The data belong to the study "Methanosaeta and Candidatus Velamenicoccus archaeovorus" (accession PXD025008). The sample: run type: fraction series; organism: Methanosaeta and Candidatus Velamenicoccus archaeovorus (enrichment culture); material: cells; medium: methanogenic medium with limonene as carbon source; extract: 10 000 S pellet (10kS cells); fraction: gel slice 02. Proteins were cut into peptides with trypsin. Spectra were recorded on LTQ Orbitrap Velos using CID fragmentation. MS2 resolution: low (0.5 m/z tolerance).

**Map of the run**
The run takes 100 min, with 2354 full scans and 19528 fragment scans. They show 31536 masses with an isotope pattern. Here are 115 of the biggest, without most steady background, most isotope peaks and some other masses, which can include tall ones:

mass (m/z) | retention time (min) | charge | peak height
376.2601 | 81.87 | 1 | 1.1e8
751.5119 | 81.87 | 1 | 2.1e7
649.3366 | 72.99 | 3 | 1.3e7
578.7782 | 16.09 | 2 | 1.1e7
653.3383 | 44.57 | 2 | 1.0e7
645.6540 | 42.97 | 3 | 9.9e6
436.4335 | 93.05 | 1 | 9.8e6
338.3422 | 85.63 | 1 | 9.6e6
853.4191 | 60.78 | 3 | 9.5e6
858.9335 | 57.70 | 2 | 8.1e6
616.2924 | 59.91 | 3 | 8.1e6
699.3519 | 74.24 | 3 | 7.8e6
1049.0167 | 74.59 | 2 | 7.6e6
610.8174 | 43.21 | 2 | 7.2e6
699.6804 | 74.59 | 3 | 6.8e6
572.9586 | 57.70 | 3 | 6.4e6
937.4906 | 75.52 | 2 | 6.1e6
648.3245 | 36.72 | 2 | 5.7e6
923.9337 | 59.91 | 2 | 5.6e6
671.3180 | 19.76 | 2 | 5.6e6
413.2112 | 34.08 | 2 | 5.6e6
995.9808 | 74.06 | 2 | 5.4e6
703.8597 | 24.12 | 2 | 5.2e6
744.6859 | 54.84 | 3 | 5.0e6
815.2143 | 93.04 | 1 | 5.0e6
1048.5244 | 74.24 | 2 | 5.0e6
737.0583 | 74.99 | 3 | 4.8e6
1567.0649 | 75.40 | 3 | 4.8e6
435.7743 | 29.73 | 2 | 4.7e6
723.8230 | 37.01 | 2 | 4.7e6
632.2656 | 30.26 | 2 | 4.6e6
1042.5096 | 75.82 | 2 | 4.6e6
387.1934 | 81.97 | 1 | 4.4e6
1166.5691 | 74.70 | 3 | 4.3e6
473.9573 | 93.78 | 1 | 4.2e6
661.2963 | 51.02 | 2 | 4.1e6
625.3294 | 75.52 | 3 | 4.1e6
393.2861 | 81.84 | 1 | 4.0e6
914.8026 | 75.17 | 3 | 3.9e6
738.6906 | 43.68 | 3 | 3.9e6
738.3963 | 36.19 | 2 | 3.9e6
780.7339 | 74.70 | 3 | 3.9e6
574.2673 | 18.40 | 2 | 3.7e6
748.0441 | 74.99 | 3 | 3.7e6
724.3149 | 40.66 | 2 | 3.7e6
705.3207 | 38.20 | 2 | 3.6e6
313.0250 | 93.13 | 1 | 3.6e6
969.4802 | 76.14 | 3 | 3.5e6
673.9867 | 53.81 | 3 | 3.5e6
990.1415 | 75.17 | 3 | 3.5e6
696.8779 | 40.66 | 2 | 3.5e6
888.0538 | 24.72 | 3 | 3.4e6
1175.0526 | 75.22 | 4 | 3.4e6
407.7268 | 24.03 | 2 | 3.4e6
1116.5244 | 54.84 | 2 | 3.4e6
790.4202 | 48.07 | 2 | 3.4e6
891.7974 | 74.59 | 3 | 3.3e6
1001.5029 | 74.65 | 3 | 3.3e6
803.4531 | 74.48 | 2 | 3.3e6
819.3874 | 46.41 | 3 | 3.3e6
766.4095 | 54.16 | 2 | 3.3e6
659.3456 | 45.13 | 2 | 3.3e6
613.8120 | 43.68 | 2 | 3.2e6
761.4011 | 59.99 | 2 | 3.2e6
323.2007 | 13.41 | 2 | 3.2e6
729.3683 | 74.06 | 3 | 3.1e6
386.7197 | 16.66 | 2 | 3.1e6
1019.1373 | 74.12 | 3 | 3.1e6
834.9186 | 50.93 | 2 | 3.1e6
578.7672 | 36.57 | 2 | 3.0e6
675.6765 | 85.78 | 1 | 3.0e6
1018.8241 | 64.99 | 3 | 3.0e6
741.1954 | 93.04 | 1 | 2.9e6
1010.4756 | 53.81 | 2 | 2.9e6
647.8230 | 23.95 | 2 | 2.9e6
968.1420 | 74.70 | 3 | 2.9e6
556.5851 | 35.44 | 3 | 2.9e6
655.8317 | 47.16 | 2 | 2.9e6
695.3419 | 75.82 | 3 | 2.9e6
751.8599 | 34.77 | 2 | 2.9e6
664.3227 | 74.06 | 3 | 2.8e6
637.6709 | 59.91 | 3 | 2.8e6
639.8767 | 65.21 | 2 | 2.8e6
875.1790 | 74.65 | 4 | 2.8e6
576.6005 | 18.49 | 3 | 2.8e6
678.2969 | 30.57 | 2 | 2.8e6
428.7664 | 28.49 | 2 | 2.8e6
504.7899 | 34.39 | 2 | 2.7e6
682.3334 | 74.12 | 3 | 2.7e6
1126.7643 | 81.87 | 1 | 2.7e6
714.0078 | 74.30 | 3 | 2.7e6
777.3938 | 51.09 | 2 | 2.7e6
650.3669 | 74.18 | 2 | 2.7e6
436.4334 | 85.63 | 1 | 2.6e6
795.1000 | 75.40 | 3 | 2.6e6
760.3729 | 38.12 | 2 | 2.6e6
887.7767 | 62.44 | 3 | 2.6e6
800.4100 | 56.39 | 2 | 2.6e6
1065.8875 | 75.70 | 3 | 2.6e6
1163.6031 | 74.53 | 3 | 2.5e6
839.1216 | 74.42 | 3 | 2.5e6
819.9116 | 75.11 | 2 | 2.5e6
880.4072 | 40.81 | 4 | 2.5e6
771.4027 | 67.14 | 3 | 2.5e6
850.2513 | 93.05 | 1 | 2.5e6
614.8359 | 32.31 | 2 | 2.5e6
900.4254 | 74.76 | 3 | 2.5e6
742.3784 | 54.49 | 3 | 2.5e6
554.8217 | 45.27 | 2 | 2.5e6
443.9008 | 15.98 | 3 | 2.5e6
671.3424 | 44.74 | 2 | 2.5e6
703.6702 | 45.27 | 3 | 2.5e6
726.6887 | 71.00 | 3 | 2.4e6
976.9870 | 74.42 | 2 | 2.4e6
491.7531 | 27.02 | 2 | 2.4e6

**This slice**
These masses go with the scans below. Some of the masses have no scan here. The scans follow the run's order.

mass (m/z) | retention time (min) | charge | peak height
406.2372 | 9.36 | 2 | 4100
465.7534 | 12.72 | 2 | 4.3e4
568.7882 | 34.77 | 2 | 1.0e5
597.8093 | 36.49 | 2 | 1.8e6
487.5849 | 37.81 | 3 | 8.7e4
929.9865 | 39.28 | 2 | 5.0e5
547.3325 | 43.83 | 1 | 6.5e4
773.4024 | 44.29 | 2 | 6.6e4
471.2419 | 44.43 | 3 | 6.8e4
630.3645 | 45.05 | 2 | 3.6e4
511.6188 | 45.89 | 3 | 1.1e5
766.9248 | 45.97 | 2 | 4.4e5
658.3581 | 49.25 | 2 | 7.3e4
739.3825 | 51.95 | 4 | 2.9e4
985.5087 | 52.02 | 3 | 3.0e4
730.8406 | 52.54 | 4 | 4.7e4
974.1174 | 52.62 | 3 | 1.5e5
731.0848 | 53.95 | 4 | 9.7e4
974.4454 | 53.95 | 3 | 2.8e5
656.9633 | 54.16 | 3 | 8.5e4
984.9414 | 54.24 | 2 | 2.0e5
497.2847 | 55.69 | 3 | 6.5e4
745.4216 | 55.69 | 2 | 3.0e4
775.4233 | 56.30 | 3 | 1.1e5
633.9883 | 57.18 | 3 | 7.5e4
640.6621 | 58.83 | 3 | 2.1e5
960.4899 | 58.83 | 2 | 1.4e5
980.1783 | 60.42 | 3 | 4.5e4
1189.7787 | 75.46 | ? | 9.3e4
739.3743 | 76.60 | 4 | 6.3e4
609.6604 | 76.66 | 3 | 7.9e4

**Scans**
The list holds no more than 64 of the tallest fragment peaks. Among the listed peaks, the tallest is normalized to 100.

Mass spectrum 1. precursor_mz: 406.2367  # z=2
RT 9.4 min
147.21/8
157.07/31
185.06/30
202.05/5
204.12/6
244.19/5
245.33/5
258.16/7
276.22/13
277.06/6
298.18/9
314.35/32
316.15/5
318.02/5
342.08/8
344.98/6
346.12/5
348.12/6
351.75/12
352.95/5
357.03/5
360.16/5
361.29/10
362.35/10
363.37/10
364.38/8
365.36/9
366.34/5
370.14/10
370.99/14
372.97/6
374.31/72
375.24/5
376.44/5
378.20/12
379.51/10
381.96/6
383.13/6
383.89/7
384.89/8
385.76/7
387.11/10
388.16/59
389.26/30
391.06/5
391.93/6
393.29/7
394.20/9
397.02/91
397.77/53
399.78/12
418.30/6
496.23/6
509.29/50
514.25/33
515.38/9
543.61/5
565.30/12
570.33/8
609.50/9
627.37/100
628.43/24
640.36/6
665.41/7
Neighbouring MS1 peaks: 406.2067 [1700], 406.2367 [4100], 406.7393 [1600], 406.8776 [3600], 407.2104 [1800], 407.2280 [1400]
Candidates:
* ALLTHEK (fairly confident, 95%)
Identified fragments: y1 (147.21), y2 (276.22), y4 (514.25), y5 (627.37), y5^2 (314.35), y6^2 (370.99), b2 (185.06), b3 (298.18), b6 (665.41), y4-H2O (496.23), a2 (157.07), precursor-H2O^2 (397.02), y4+i (515.38), y5+i (628.43)

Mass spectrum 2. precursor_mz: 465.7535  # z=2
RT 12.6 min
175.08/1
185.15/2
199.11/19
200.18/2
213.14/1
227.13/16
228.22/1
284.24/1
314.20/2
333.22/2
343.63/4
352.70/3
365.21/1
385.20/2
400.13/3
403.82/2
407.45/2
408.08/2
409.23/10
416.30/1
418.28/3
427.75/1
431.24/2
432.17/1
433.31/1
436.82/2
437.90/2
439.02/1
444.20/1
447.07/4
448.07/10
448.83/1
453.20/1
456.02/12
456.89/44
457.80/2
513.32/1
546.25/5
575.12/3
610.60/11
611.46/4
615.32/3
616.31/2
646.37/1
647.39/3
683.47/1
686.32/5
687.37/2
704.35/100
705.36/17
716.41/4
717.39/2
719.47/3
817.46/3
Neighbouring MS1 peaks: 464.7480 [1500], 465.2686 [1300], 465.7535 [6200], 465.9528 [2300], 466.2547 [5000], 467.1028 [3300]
Candidates:
* IIGTQNER (confident, 99%)
Identified fragments: y3 (418.28), y4 (546.25), y5 (647.39), y6 (704.35), y6^2 (352.70), y7 (817.46), y7^2 (409.23), b2 (227.13), y6-H2O (686.32), a2 (199.11), precursor-H2O^2 (456.89), y6+i (705.36)

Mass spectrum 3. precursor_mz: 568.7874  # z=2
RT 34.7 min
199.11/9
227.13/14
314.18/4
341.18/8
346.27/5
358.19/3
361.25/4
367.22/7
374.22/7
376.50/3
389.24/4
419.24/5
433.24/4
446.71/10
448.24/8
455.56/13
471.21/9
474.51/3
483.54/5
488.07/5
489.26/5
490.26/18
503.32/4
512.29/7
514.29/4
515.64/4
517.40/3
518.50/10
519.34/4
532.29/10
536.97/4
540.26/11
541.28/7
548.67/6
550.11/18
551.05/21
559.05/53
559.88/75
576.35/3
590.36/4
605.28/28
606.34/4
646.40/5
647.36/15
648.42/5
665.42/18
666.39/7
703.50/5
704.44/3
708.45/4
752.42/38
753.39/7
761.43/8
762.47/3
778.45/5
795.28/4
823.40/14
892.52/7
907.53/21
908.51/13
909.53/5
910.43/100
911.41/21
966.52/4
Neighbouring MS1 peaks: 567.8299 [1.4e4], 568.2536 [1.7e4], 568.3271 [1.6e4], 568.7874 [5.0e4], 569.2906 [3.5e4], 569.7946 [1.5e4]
Candidates:
* ILSAFDGSGGGR (confident, 99%)
Identified fragments: y4 (346.27), y5 (433.24), y6 (490.26), y7 (605.28), y8 (752.42), y9 (823.40), y10 (910.43), y11^2 (512.29), b2 (227.13), b3 (314.18), b5 (532.29), b6 (647.36), y10-H2O^2 (446.71), b4-H2O (367.22), b5-H2O (514.29), a2 (199.11), precursor-H2O^2 (559.88), y7+i (606.34), b6+i (648.42), y8+i (753.39), y10+i (911.41)

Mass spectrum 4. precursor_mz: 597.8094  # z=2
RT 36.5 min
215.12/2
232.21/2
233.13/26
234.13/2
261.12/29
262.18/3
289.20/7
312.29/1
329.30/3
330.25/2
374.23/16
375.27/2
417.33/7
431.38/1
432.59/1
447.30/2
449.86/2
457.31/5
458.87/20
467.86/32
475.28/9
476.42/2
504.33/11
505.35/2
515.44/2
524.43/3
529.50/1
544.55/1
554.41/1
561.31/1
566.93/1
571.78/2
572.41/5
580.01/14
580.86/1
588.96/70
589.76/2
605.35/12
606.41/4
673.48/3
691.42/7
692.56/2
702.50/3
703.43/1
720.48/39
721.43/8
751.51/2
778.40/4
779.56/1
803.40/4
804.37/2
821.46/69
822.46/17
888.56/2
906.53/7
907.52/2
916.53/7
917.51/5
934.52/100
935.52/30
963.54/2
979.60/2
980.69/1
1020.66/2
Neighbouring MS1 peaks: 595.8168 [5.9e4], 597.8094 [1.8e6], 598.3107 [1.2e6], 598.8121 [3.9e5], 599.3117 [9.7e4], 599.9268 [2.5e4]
Candidates:
* FILTDTSQGGR (confident, 99%)
Identified fragments: y2 (232.21), y3 (289.20), y4 (417.33), y5 (504.33), y6 (605.35), y7 (720.48), y8 (821.46), y9 (934.52), y9^2 (467.86), y10^2 (524.43), b2 (261.12), b3 (374.23), b4 (475.28), b6 (691.42), b7 (778.40), b8 (906.53), b9 (963.54), y7-H2O (702.50), y8-H2O (803.40), y9-H2O (916.53), y9-H2O^2 (458.87), b4-H2O (457.31), b5-H2O (572.41), b6-H2O (673.48), b8-H2O (888.56), a2 (233.13), precursor-H2O^2 (588.96), b3+i (375.27), b4+i (476.42), y5+i (505.35), y6+i (606.41), b6+i (692.56), y7+i (721.43), b7+i (779.56), y8+i (822.46), b8+i (907.52), y9+i (935.52)

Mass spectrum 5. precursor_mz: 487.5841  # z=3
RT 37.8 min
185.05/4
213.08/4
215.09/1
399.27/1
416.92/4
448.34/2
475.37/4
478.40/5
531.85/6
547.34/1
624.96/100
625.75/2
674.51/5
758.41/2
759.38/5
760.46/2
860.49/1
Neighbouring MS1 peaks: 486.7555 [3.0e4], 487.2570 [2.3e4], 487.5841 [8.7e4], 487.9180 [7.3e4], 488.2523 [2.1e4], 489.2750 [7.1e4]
Candidates:
* IVWIDGSEEEKR (fairly confident, 90%)
Identified fragments: y8^2 (475.37), y9^2 (531.85), y10^2 (624.96), y10^3 (416.92), y11^2 (674.51), b2 (213.08), b3 (399.27), y6-H2O (759.38), a2 (185.05), y6-H2O+i (760.46)

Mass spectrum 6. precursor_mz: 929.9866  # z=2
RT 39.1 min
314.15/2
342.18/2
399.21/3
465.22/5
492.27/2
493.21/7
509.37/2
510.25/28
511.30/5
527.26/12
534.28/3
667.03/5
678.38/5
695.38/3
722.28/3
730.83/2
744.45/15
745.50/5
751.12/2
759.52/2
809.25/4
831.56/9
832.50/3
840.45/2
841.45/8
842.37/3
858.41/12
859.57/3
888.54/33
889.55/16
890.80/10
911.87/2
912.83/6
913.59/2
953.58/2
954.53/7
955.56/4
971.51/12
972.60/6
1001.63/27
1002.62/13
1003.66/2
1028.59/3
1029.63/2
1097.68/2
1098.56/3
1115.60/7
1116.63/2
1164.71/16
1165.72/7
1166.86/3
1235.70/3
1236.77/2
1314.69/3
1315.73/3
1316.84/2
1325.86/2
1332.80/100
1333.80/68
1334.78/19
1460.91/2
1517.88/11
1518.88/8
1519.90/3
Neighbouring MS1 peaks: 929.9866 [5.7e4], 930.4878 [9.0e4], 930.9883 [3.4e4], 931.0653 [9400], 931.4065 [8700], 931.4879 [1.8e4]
Candidates: unassigned

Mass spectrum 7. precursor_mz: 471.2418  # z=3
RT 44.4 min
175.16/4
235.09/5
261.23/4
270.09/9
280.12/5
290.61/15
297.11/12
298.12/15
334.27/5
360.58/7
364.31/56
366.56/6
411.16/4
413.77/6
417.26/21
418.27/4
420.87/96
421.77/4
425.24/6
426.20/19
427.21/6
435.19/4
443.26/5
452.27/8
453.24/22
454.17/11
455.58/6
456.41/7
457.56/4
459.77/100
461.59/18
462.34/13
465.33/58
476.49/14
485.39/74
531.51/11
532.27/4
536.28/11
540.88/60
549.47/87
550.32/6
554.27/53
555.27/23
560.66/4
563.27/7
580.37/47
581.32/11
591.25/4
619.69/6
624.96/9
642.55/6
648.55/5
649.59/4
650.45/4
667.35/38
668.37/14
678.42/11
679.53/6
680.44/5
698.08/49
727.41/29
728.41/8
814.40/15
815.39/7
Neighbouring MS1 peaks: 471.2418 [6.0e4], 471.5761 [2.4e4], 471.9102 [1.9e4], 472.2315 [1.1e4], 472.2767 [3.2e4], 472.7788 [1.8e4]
Candidates:
* QWQELFYNKR (confident, 99%)
Identified fragments: y1 (175.16), y3 (417.26), y4 (580.37), y4^2 (290.61), y5 (727.41), y5^2 (364.31), y6^2 (420.87), y7^2 (485.39), y8^2 (549.47), y9^2 (642.55), b3 (443.26), y4-NH3 (563.27), y7-H2O^2 (476.49), b2-H2O (297.11), b2-NH3 (298.12), b3-H2O (425.24), b3-NH3 (426.20), b4-H2O (554.27), b6-H2O (814.40), precursor-H2O^3 (465.33), y3+i (418.27), b3-NH3+i (427.21), b4-H2O+i (555.27), y4+i (581.32), y5+i (728.41)

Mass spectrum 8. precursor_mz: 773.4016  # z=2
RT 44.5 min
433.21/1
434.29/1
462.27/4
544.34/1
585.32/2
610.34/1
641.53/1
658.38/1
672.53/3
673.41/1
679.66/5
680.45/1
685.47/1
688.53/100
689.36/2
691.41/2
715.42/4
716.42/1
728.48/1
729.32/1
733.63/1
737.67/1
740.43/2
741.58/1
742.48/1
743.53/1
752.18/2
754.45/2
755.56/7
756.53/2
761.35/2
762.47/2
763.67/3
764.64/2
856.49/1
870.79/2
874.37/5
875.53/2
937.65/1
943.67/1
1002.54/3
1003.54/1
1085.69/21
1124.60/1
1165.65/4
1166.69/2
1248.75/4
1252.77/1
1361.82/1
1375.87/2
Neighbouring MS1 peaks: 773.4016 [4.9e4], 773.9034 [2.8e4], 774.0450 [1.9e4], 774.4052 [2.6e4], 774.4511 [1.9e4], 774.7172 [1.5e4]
Candidates:
* AVPIYQTTSYQFK (confident, 99%)
Identified fragments: y4 (585.32), y8 (1002.54), y9 (1165.65), y11^2 (688.53), y8+i (1003.54), y9+i (1166.69)

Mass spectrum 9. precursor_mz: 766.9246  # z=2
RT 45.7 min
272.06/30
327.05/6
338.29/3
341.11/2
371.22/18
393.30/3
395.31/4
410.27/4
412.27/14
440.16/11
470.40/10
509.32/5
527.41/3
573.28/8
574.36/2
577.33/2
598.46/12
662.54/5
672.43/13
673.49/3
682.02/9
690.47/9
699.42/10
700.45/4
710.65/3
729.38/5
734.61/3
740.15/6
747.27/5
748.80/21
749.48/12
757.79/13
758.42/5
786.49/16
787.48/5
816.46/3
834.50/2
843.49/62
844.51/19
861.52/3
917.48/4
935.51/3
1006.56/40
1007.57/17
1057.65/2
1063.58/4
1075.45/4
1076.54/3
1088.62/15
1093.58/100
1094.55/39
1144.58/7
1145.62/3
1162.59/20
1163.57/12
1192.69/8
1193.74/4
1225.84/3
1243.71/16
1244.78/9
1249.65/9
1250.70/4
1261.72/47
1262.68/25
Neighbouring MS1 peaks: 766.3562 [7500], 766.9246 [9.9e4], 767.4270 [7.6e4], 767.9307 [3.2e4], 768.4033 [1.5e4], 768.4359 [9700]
Candidates:
* LGLGVSYGSTQVVPR (confident, 99%)
Identified fragments: y2 (272.06), y3 (371.22), y4 (470.40), y5 (598.46), y6 (699.42), y7 (786.49), y8 (843.49), y9 (1006.56), y10 (1093.58), y11 (1192.69), y12 (1249.65), y13^2 (682.02), b4 (341.11), b5 (440.16), b6 (527.41), b7 (690.47), b8 (747.27), b9 (834.50), b10 (935.51), b11 (1063.58), b12 (1162.59), b13 (1261.72), b6-H2O (509.32), b7-H2O (672.43), b8-H2O (729.38), b9-H2O (816.46), b10-H2O (917.48), b12-H2O (1144.58), b13-H2O (1243.71), a5 (412.27), precursor-H2O^2 (757.79), b7-H2O+i (673.49), y6+i (700.45), y7+i (787.48), y8+i (844.51), y9+i (1007.57), y10+i (1094.55), b12+i (1163.57), y11+i (1193.74), b13-H2O+i (1244.78), y12+i (1250.70), b13+i (1262.68)

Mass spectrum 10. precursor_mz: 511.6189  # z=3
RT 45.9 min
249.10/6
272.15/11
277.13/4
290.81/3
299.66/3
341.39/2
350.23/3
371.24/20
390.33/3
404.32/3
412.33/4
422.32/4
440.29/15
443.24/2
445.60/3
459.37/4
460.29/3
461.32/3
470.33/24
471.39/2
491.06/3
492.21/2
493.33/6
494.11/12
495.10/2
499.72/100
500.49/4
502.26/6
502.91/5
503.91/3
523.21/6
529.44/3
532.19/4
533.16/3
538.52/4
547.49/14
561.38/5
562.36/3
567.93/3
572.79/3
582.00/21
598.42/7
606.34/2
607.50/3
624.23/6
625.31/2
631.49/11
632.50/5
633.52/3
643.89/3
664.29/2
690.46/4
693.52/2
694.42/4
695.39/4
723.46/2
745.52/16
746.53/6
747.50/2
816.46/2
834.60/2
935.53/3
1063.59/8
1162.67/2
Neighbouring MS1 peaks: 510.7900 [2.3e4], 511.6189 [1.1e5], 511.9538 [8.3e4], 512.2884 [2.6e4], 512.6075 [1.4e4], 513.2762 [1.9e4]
Same neutral mass as scan 9, at another charge and at about the same time. Shared peaks include scan 9's b7, b10, b11, b12, y2, y3, y4 and y5.
Candidates:
* LGLGVSYGSTQVVPR (confident, 99%)
Identified fragments: y2 (272.15), y3 (371.24), y4 (470.33), y5 (598.42), y5^2 (299.66), y6^2 (350.23), y10^2 (547.49), b4 (341.39), b5 (440.29), b7 (690.46), b10 (935.53), b11 (1063.59), b12 (1162.67), b12^2 (582.00), b13^2 (631.49), b9-H2O (816.46), a5 (412.33), y4+i (471.39)

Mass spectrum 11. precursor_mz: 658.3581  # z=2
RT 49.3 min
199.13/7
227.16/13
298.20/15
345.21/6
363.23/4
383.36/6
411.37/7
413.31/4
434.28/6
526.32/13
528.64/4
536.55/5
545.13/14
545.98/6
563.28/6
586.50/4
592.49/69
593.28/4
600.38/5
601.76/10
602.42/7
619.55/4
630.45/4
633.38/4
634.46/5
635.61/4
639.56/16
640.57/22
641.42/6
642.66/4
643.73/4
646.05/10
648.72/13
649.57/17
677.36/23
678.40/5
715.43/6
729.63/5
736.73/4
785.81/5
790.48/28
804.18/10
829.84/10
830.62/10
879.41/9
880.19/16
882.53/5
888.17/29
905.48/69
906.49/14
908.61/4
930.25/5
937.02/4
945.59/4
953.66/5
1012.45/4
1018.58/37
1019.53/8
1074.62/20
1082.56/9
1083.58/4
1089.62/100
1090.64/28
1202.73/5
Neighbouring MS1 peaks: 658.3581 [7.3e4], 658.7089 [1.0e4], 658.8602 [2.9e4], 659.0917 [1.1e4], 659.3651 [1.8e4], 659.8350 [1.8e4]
Candidates:
* ILALDLNEAESK (confident, 99%)
Identified fragments: y3 (363.23), y4 (434.28), y5 (563.28), y6 (677.36), y7 (790.48), y8 (905.48), y9 (1018.58), y10 (1089.62), y11 (1202.73), y11^2 (601.76), b2 (227.16), b3 (298.20), b4 (411.37), b5 (526.32), b6 (639.56), b8 (882.53), b9 (953.66), b10 (1082.56), y3-H2O (345.21), a2 (199.13), a4 (383.36), precursor-H2O^2 (649.57), y6+i (678.40), y8+i (906.49), y9+i (1019.53), b10+i (1083.58), y10+i (1090.64)

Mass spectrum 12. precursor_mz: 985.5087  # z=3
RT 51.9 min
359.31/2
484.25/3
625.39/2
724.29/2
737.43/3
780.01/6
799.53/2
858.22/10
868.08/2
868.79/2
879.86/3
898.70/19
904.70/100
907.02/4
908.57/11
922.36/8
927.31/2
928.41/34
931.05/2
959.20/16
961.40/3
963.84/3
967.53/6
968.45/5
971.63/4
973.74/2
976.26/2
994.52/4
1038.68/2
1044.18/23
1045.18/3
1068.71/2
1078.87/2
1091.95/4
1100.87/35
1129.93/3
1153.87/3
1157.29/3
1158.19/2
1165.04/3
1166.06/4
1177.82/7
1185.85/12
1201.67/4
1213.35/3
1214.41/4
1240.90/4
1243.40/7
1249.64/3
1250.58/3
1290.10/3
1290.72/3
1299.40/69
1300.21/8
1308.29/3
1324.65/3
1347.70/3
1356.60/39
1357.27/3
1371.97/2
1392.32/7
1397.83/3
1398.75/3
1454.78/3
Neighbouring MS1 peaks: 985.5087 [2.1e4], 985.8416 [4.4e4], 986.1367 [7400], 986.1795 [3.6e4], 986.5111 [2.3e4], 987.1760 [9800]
Candidates:
* TAAPEDGIIVATTRPETM(ox)LGDTAVAVNPK (confident, 99%)
Identified fragments: y8 (799.53), y10 (971.63), y15^2 (780.01), y16^2 (858.22), y17^2 (908.57), y18^2 (959.20), y19^2 (994.52), y20^2 (1044.18), y21^2 (1100.87), y22^2 (1157.29), y23^2 (1185.85), y24^2 (1243.40), y26^3 (904.70), y27^3 (928.41), b10 (967.53), b11 (1038.68), b25^2 (1249.64), b26^2 (1299.40), y26-H2O^3 (898.70), y27-H2O^3 (922.36), b8-H2O (737.43), y26^2 or b27^2 (1356.60)

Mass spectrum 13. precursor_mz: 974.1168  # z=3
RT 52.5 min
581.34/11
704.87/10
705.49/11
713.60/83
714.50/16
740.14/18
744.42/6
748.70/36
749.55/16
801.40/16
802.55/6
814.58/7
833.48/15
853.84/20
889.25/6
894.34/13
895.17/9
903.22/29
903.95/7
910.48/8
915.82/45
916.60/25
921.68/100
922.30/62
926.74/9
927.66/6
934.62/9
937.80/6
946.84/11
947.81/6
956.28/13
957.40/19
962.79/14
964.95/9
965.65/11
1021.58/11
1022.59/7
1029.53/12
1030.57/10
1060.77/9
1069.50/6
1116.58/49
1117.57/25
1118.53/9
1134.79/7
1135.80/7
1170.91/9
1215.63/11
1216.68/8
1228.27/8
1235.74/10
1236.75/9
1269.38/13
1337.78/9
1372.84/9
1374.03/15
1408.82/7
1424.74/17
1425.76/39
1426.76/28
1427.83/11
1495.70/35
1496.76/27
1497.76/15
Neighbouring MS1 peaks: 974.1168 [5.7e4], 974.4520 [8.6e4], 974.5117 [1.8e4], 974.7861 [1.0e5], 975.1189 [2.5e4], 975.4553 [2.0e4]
Candidates:
* ASPQYEDDYKNIAPLVSNNGYDYQR (confident, 99%)
Identified fragments: y4 (581.34), y5 (744.42), y6 (801.40), y8 (1029.53), y9 (1116.58), y10 (1215.63), y12 (1425.76), y12^2 (713.60), y16^2 (926.74), y21^2 (1269.38), y23^3 (921.68), b9 (1069.50), b12 (1424.74), b13 (1495.70), b16^2 (903.22), b17^2 (946.84), b19^2 (1060.77), b21^2 (1170.91), b22^2 (1228.27), b24^2 (1374.03), y23-H2O^2 (1372.84), b13^2 or y13^2 (748.70), y6+i (802.55), y9+i (1117.57), y10+i (1216.68), y12+i (1426.76)

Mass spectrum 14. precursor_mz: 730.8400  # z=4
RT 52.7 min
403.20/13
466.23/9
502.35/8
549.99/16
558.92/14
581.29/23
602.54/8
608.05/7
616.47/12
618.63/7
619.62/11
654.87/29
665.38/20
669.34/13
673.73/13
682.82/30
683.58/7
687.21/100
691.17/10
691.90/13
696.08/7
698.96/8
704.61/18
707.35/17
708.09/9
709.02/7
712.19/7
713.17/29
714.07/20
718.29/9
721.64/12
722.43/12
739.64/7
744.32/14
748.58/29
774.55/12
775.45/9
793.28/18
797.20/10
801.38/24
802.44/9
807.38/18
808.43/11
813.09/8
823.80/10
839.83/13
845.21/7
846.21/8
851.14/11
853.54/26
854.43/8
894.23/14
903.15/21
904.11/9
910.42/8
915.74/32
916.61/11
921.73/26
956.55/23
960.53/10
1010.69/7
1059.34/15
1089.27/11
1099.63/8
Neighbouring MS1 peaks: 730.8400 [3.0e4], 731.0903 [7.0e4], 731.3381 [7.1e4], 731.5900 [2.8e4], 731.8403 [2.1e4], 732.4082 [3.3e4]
Same neutral mass as scan 13, in a different charge state and at about the same time. The peaks in common include scan 13's b16^2, y4, y5 and y6.
Candidates:
* ASPQYEDDYKNIAPLVSNNGYDYQR (confident, 99%)
Identified fragments: y3 (466.23), y4 (581.29), y5 (744.32), y6 (801.38), y9^2 (558.92), b13^2 (748.58), b16^2 (903.15), b20^2 (1089.27), b12^2 or y12^2 (713.17), b15^2 or y15-H2O^2 (853.54), y7 or y23-H2O^3 (915.74), y6+i (802.44)

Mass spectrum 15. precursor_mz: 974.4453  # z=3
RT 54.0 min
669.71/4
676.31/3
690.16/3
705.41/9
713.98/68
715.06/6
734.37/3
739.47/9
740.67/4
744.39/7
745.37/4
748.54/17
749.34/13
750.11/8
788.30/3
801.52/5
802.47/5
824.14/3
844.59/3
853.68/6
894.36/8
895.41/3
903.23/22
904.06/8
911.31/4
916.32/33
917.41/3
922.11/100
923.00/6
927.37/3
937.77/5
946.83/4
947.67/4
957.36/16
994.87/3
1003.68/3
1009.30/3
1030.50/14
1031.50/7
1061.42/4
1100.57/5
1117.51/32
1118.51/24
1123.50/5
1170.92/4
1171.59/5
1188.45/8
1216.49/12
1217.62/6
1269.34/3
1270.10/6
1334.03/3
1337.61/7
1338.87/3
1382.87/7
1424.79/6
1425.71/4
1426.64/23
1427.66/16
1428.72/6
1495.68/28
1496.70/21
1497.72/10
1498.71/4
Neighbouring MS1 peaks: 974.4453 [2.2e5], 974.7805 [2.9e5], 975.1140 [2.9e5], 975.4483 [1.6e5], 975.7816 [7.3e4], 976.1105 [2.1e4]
Against scan 14, this peptide measures about 0.98 Da heavier. The peaks in common include that scan's b13^2, b16^2 and y5.
Candidates:
* ASPQYEDDYKNIAPLVSNN(deam)GYDYQR (fairly confident, 90%)
Identified fragments: y5 (744.39), y7 (916.32), y8 (1030.50), y9 (1117.51), y10 (1216.49), y12 (1426.64), y12^2 (713.98), y19^2 (1123.50), y23^3 (922.11), b6 (676.31), b12 (1424.79), b13 (1495.68), b13^2 (748.54), b16^2 (903.23), b18^2 (1003.68), b13-H2O^2 (739.47), b16-H2O^2 or b16-NH3^2 (894.36), y5+i (745.37), y7+i (917.41), y8+i (1031.50), y9+i (1118.51), y10+i (1217.62), y12+i (1427.66), b13+i (1496.70)

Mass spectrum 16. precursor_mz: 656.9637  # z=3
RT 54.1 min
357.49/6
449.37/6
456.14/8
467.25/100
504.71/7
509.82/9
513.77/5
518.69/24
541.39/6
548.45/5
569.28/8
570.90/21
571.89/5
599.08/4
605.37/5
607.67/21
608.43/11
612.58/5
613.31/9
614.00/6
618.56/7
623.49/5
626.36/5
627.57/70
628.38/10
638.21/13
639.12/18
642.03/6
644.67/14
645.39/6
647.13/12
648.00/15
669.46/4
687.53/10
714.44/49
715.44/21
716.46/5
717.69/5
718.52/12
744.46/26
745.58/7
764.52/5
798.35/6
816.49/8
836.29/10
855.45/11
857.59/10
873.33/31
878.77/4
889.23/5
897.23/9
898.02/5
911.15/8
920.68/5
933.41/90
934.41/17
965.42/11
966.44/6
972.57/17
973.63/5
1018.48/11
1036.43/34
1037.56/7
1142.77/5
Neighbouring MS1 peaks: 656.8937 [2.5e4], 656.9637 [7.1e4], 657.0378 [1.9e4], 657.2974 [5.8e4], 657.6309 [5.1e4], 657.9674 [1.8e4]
Candidates:
* QVWSSVEGYPGDYYYR (fairly confident, 90%)
Identified fragments: y6 (836.29), y7 (933.41), y7^2 (467.25), b8 (873.33), b9 (1036.43), b9^2 (518.69), b7-H2O (798.35), b9-H2O (1018.48), b9-H2O^2 (509.82), b14^2 or b7 (816.49), y7+i (934.41), b9+i (1037.56)

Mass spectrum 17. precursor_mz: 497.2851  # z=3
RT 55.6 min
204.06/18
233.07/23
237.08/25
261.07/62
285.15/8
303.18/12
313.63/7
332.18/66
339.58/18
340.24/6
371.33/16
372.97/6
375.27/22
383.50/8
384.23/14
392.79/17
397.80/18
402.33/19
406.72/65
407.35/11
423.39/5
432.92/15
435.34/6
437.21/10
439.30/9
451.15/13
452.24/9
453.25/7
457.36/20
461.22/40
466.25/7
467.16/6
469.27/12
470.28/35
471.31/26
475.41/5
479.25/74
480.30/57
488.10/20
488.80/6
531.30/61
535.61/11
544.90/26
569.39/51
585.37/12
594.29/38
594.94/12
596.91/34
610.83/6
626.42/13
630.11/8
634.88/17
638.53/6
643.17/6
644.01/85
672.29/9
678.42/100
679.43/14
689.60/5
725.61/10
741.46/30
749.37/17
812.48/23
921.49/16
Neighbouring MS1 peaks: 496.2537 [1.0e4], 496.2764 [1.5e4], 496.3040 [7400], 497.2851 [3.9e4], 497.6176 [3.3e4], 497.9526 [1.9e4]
Candidates:
* RLSLVGDAFEVVGK (confident, 99%)
Identified fragments: y2 (204.06), y3 (303.18), y4 (402.33), y5 (531.30), y6 (678.42), y7 (749.37), y7^2 (375.27), y8^2 (432.92), y9 (921.49), y9^2 (461.22), y12^2 (610.83), b4 (470.28), b5 (569.39), b6 (626.42), b6^2 (313.63), b7 (741.46), b7^2 (371.33), b8 (812.48), b8^2 (406.72), b10^2 (544.90), b11^2 (594.29), b12^2 (644.01), b13^2 (672.29), y4-H2O (384.23), b8-H2O^2 (397.80), b11-H2O^2 (585.37), b12-H2O^2 (634.88), y6+i (679.43)

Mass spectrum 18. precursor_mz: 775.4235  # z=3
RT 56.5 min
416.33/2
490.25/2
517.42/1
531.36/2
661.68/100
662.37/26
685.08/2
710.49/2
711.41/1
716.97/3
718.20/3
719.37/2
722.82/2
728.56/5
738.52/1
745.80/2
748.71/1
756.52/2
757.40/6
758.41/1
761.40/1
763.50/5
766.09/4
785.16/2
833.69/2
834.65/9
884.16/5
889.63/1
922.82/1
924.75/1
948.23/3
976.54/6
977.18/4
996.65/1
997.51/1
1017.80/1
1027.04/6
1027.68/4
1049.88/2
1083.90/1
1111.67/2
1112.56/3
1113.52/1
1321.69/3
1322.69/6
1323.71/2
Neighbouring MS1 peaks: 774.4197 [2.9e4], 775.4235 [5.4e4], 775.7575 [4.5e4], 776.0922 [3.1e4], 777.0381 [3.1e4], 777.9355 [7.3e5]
Candidates:
* ASLTGQVVLSTLHTNDAVGAITR (fairly confident, 90%)
Identified fragments: y16^2 (834.65), y17^2 (884.16), y18^2 (948.23), y19^2 (976.54), y20^2 (1027.04), y21^3 (722.82)

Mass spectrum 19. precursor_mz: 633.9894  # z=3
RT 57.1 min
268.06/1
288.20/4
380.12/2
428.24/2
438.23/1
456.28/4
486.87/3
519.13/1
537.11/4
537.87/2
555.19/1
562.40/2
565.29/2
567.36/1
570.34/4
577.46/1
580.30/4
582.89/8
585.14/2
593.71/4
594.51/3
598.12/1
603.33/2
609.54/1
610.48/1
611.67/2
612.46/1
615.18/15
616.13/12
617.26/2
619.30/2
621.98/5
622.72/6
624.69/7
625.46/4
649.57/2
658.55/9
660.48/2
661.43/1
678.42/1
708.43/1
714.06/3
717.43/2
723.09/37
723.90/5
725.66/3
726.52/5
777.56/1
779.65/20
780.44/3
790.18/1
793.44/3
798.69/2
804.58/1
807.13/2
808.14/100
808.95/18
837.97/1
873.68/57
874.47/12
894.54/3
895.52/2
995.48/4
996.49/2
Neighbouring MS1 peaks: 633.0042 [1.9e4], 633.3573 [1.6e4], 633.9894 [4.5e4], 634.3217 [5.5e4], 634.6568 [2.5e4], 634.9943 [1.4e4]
Candidates:
* GPMGLEELTTYKYEIR (confident, 99%)
Identified fragments: y2 (288.20), y4 (580.30), y7^2 (486.87), y10^2 (658.55), y11^2 (723.09), y12^2 (779.65), y13^2 (808.14), y14^2 (873.68), y14^3 (582.89), y15^3 (615.18), b5 (456.28), b14^2 (807.13), a5 (428.24)

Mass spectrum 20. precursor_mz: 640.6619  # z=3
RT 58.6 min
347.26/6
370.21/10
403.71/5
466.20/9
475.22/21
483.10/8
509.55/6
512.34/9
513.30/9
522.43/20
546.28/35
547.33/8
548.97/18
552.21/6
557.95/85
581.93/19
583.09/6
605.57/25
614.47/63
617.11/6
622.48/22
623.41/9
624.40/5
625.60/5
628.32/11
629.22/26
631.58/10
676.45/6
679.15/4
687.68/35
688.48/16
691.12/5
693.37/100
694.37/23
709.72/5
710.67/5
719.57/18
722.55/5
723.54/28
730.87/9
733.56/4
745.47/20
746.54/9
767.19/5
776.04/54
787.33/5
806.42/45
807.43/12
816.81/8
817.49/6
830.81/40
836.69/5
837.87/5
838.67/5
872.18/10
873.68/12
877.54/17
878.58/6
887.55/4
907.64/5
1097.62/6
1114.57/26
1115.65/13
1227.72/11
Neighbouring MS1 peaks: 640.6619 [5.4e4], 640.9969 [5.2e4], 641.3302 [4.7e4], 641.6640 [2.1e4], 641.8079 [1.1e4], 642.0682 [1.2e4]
Candidates:
* QGAIIGFNNQALFADNAR (confident, 99%)
Identified fragments: y4 (475.22), y5 (546.28), y6 (693.37), y6^2 (347.26), y7 (806.42), y7^2 (403.71), y8 (877.54), y12^2 (691.12), y13^2 (719.57), y14^2 (776.04), b4 (370.21), b10^2 (522.43), b11 (1114.57), b11^2 (557.95), b12 (1227.72), b12^2 (614.47), b13^2 (687.68), b14^2 (723.54), b16^2 (837.87), b17^2 (873.68), b5-NH3 (466.20), b11-H2O^2 (548.97), b12-H2O^2 (605.57), a6 (512.34), y5+i (547.33), y6+i (694.37), y7+i (807.43), y8+i (878.58), b11+i (1115.65)

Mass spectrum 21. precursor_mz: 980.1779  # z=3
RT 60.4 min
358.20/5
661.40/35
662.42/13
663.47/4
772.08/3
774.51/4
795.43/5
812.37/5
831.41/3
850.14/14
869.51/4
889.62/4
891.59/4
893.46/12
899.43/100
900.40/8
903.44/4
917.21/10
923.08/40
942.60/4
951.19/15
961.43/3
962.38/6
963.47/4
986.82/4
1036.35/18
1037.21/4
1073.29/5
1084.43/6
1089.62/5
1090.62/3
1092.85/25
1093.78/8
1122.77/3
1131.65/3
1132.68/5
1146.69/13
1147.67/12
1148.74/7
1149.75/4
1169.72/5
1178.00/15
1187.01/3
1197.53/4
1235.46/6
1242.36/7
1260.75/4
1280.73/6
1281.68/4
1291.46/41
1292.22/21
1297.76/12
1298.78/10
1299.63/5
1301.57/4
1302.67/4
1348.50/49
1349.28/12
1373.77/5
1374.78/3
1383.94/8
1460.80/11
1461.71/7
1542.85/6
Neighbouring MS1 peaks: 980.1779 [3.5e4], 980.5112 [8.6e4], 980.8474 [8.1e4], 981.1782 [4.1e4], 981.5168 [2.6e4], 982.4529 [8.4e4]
Compared with scan 12, this peptide measures about 15.99 Da lighter. Shifted by that mass, divided by the ion's charge: that scan's b26^2 to 1291.46, y15^2 to 772.08, y16^2 to 850.14, y18^2 to 951.19, y20^2 to 1036.35.
Candidates:
* TAAPEDGIIVATTRPETMLGDTAVAVNPK (confident, 99%)
Identified fragments: y3 (358.20), y15 (1542.85), y15^2 (772.08), y16^2 (850.14), y18^2 (951.19), y20^2 (1036.35), y21^2 (1092.85), y23^2 (1178.00), y26^3 (899.43), y27^2 (1383.94), y27^3 (923.08), b26^2 (1291.46), y27-H2O^3 or y27-NH3^3 (917.21), y26^2 or b27^2 (1348.50)

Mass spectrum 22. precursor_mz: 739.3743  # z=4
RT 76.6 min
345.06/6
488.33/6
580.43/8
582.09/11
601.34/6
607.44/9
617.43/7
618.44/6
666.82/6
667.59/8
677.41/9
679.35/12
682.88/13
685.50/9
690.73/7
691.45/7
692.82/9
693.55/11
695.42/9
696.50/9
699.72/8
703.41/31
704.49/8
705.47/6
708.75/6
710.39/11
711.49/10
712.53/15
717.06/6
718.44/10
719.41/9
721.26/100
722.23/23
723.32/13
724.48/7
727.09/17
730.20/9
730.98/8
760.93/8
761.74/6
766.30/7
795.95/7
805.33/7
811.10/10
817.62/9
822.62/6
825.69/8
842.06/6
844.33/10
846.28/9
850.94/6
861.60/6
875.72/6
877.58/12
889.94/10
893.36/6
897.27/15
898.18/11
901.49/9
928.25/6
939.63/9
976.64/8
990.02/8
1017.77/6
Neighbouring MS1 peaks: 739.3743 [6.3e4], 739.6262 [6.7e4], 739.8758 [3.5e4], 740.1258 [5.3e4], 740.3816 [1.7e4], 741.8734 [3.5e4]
Candidates:
* LYDATEALVTVEEGVMAGGFGSGVLEALR (confident, 99%)
Identified fragments: y4 (488.33), y5 (601.34), y9 (901.49), y12^2 (582.09), y14^2 (682.88), y16^2 (760.93), y17^2 (825.69), y18^2 (889.94), y19^2 (939.63), y20^2 (990.02), b6 (693.55), b8 (877.58), b9 (976.64), b16^2 (861.60), b17^2 (897.27)

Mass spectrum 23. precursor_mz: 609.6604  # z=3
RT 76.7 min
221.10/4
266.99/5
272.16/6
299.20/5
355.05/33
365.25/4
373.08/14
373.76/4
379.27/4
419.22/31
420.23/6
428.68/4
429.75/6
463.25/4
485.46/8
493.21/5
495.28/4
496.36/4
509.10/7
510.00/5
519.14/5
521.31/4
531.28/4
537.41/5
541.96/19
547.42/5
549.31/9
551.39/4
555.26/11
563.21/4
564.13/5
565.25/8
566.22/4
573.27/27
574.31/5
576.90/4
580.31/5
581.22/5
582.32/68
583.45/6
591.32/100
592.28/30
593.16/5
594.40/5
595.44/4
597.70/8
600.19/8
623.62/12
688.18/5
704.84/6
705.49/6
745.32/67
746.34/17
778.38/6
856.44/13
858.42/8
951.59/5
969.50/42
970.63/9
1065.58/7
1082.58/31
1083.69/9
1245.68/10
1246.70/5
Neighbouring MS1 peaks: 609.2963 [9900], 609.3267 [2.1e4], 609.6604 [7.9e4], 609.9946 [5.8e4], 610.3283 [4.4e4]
Candidates:
* TGINLLEDLLYYFPR (fairly confident, 90%)
Identified fragments: y3 (419.22), y4 (582.32), y5 (745.32), y5^2 (373.08), y6 (858.42), y6^2 (429.75), b8 (856.44), b8^2 (428.68), b9 (969.50), b9^2 (485.46), b10 (1082.58), b10^2 (541.96), b11 (1245.68), b11^2 (623.62), b12^2 (704.84), y4-NH3 (565.25), b10-NH3 (1065.58), y3+i (420.23), y4+i (583.45), y5+i (746.34), b9+i (970.63), b10+i (1083.69), b11+i (1246.70)

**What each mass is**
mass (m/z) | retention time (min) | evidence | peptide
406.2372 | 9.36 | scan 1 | ALLTHEK
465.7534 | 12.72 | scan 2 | IIGTQNER
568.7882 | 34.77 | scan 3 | ILSAFDGSGGGR
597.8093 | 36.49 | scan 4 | FILTDTSQGGR
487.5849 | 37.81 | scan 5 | IVWIDGSEEEKR
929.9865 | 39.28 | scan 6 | unassigned
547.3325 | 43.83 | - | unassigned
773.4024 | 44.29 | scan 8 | AVPIYQTTSYQFK
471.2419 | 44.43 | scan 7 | QWQELFYNKR
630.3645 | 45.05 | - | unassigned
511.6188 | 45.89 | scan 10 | LGLGVSYGSTQVVPR
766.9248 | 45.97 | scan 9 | LGLGVSYGSTQVVPR
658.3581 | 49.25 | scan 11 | ILALDLNEAESK
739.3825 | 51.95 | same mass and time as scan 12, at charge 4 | TAAPEDGIIVATTRPETM(ox)LGDTAVAVNPK
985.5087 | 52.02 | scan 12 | TAAPEDGIIVATTRPETM(ox)LGDTAVAVNPK
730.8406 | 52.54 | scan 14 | ASPQYEDDYKNIAPLVSNNGYDYQR
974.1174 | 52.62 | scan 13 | ASPQYEDDYKNIAPLVSNNGYDYQR
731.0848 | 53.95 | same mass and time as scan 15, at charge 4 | ASPQYEDDYKNIAPLVSNN(deam)GYDYQR
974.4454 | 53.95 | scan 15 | ASPQYEDDYKNIAPLVSNN(deam)GYDYQR
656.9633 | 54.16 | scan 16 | QVWSSVEGYPGDYYYR
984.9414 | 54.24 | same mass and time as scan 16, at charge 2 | QVWSSVEGYPGDYYYR
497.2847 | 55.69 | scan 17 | RLSLVGDAFEVVGK
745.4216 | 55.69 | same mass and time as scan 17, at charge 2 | RLSLVGDAFEVVGK
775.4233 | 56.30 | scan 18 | ASLTGQVVLSTLHTNDAVGAITR
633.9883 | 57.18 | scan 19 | GPMGLEELTTYKYEIR
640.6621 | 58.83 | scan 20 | QGAIIGFNNQALFADNAR
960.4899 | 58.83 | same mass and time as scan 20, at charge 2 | QGAIIGFNNQALFADNAR
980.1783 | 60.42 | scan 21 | TAAPEDGIIVATTRPETMLGDTAVAVNPK
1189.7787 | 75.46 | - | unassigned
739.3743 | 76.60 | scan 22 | LYDATEALVTVEEGVMAGGFGSGVLEALR
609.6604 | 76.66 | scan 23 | TGINLLEDLLYYFPR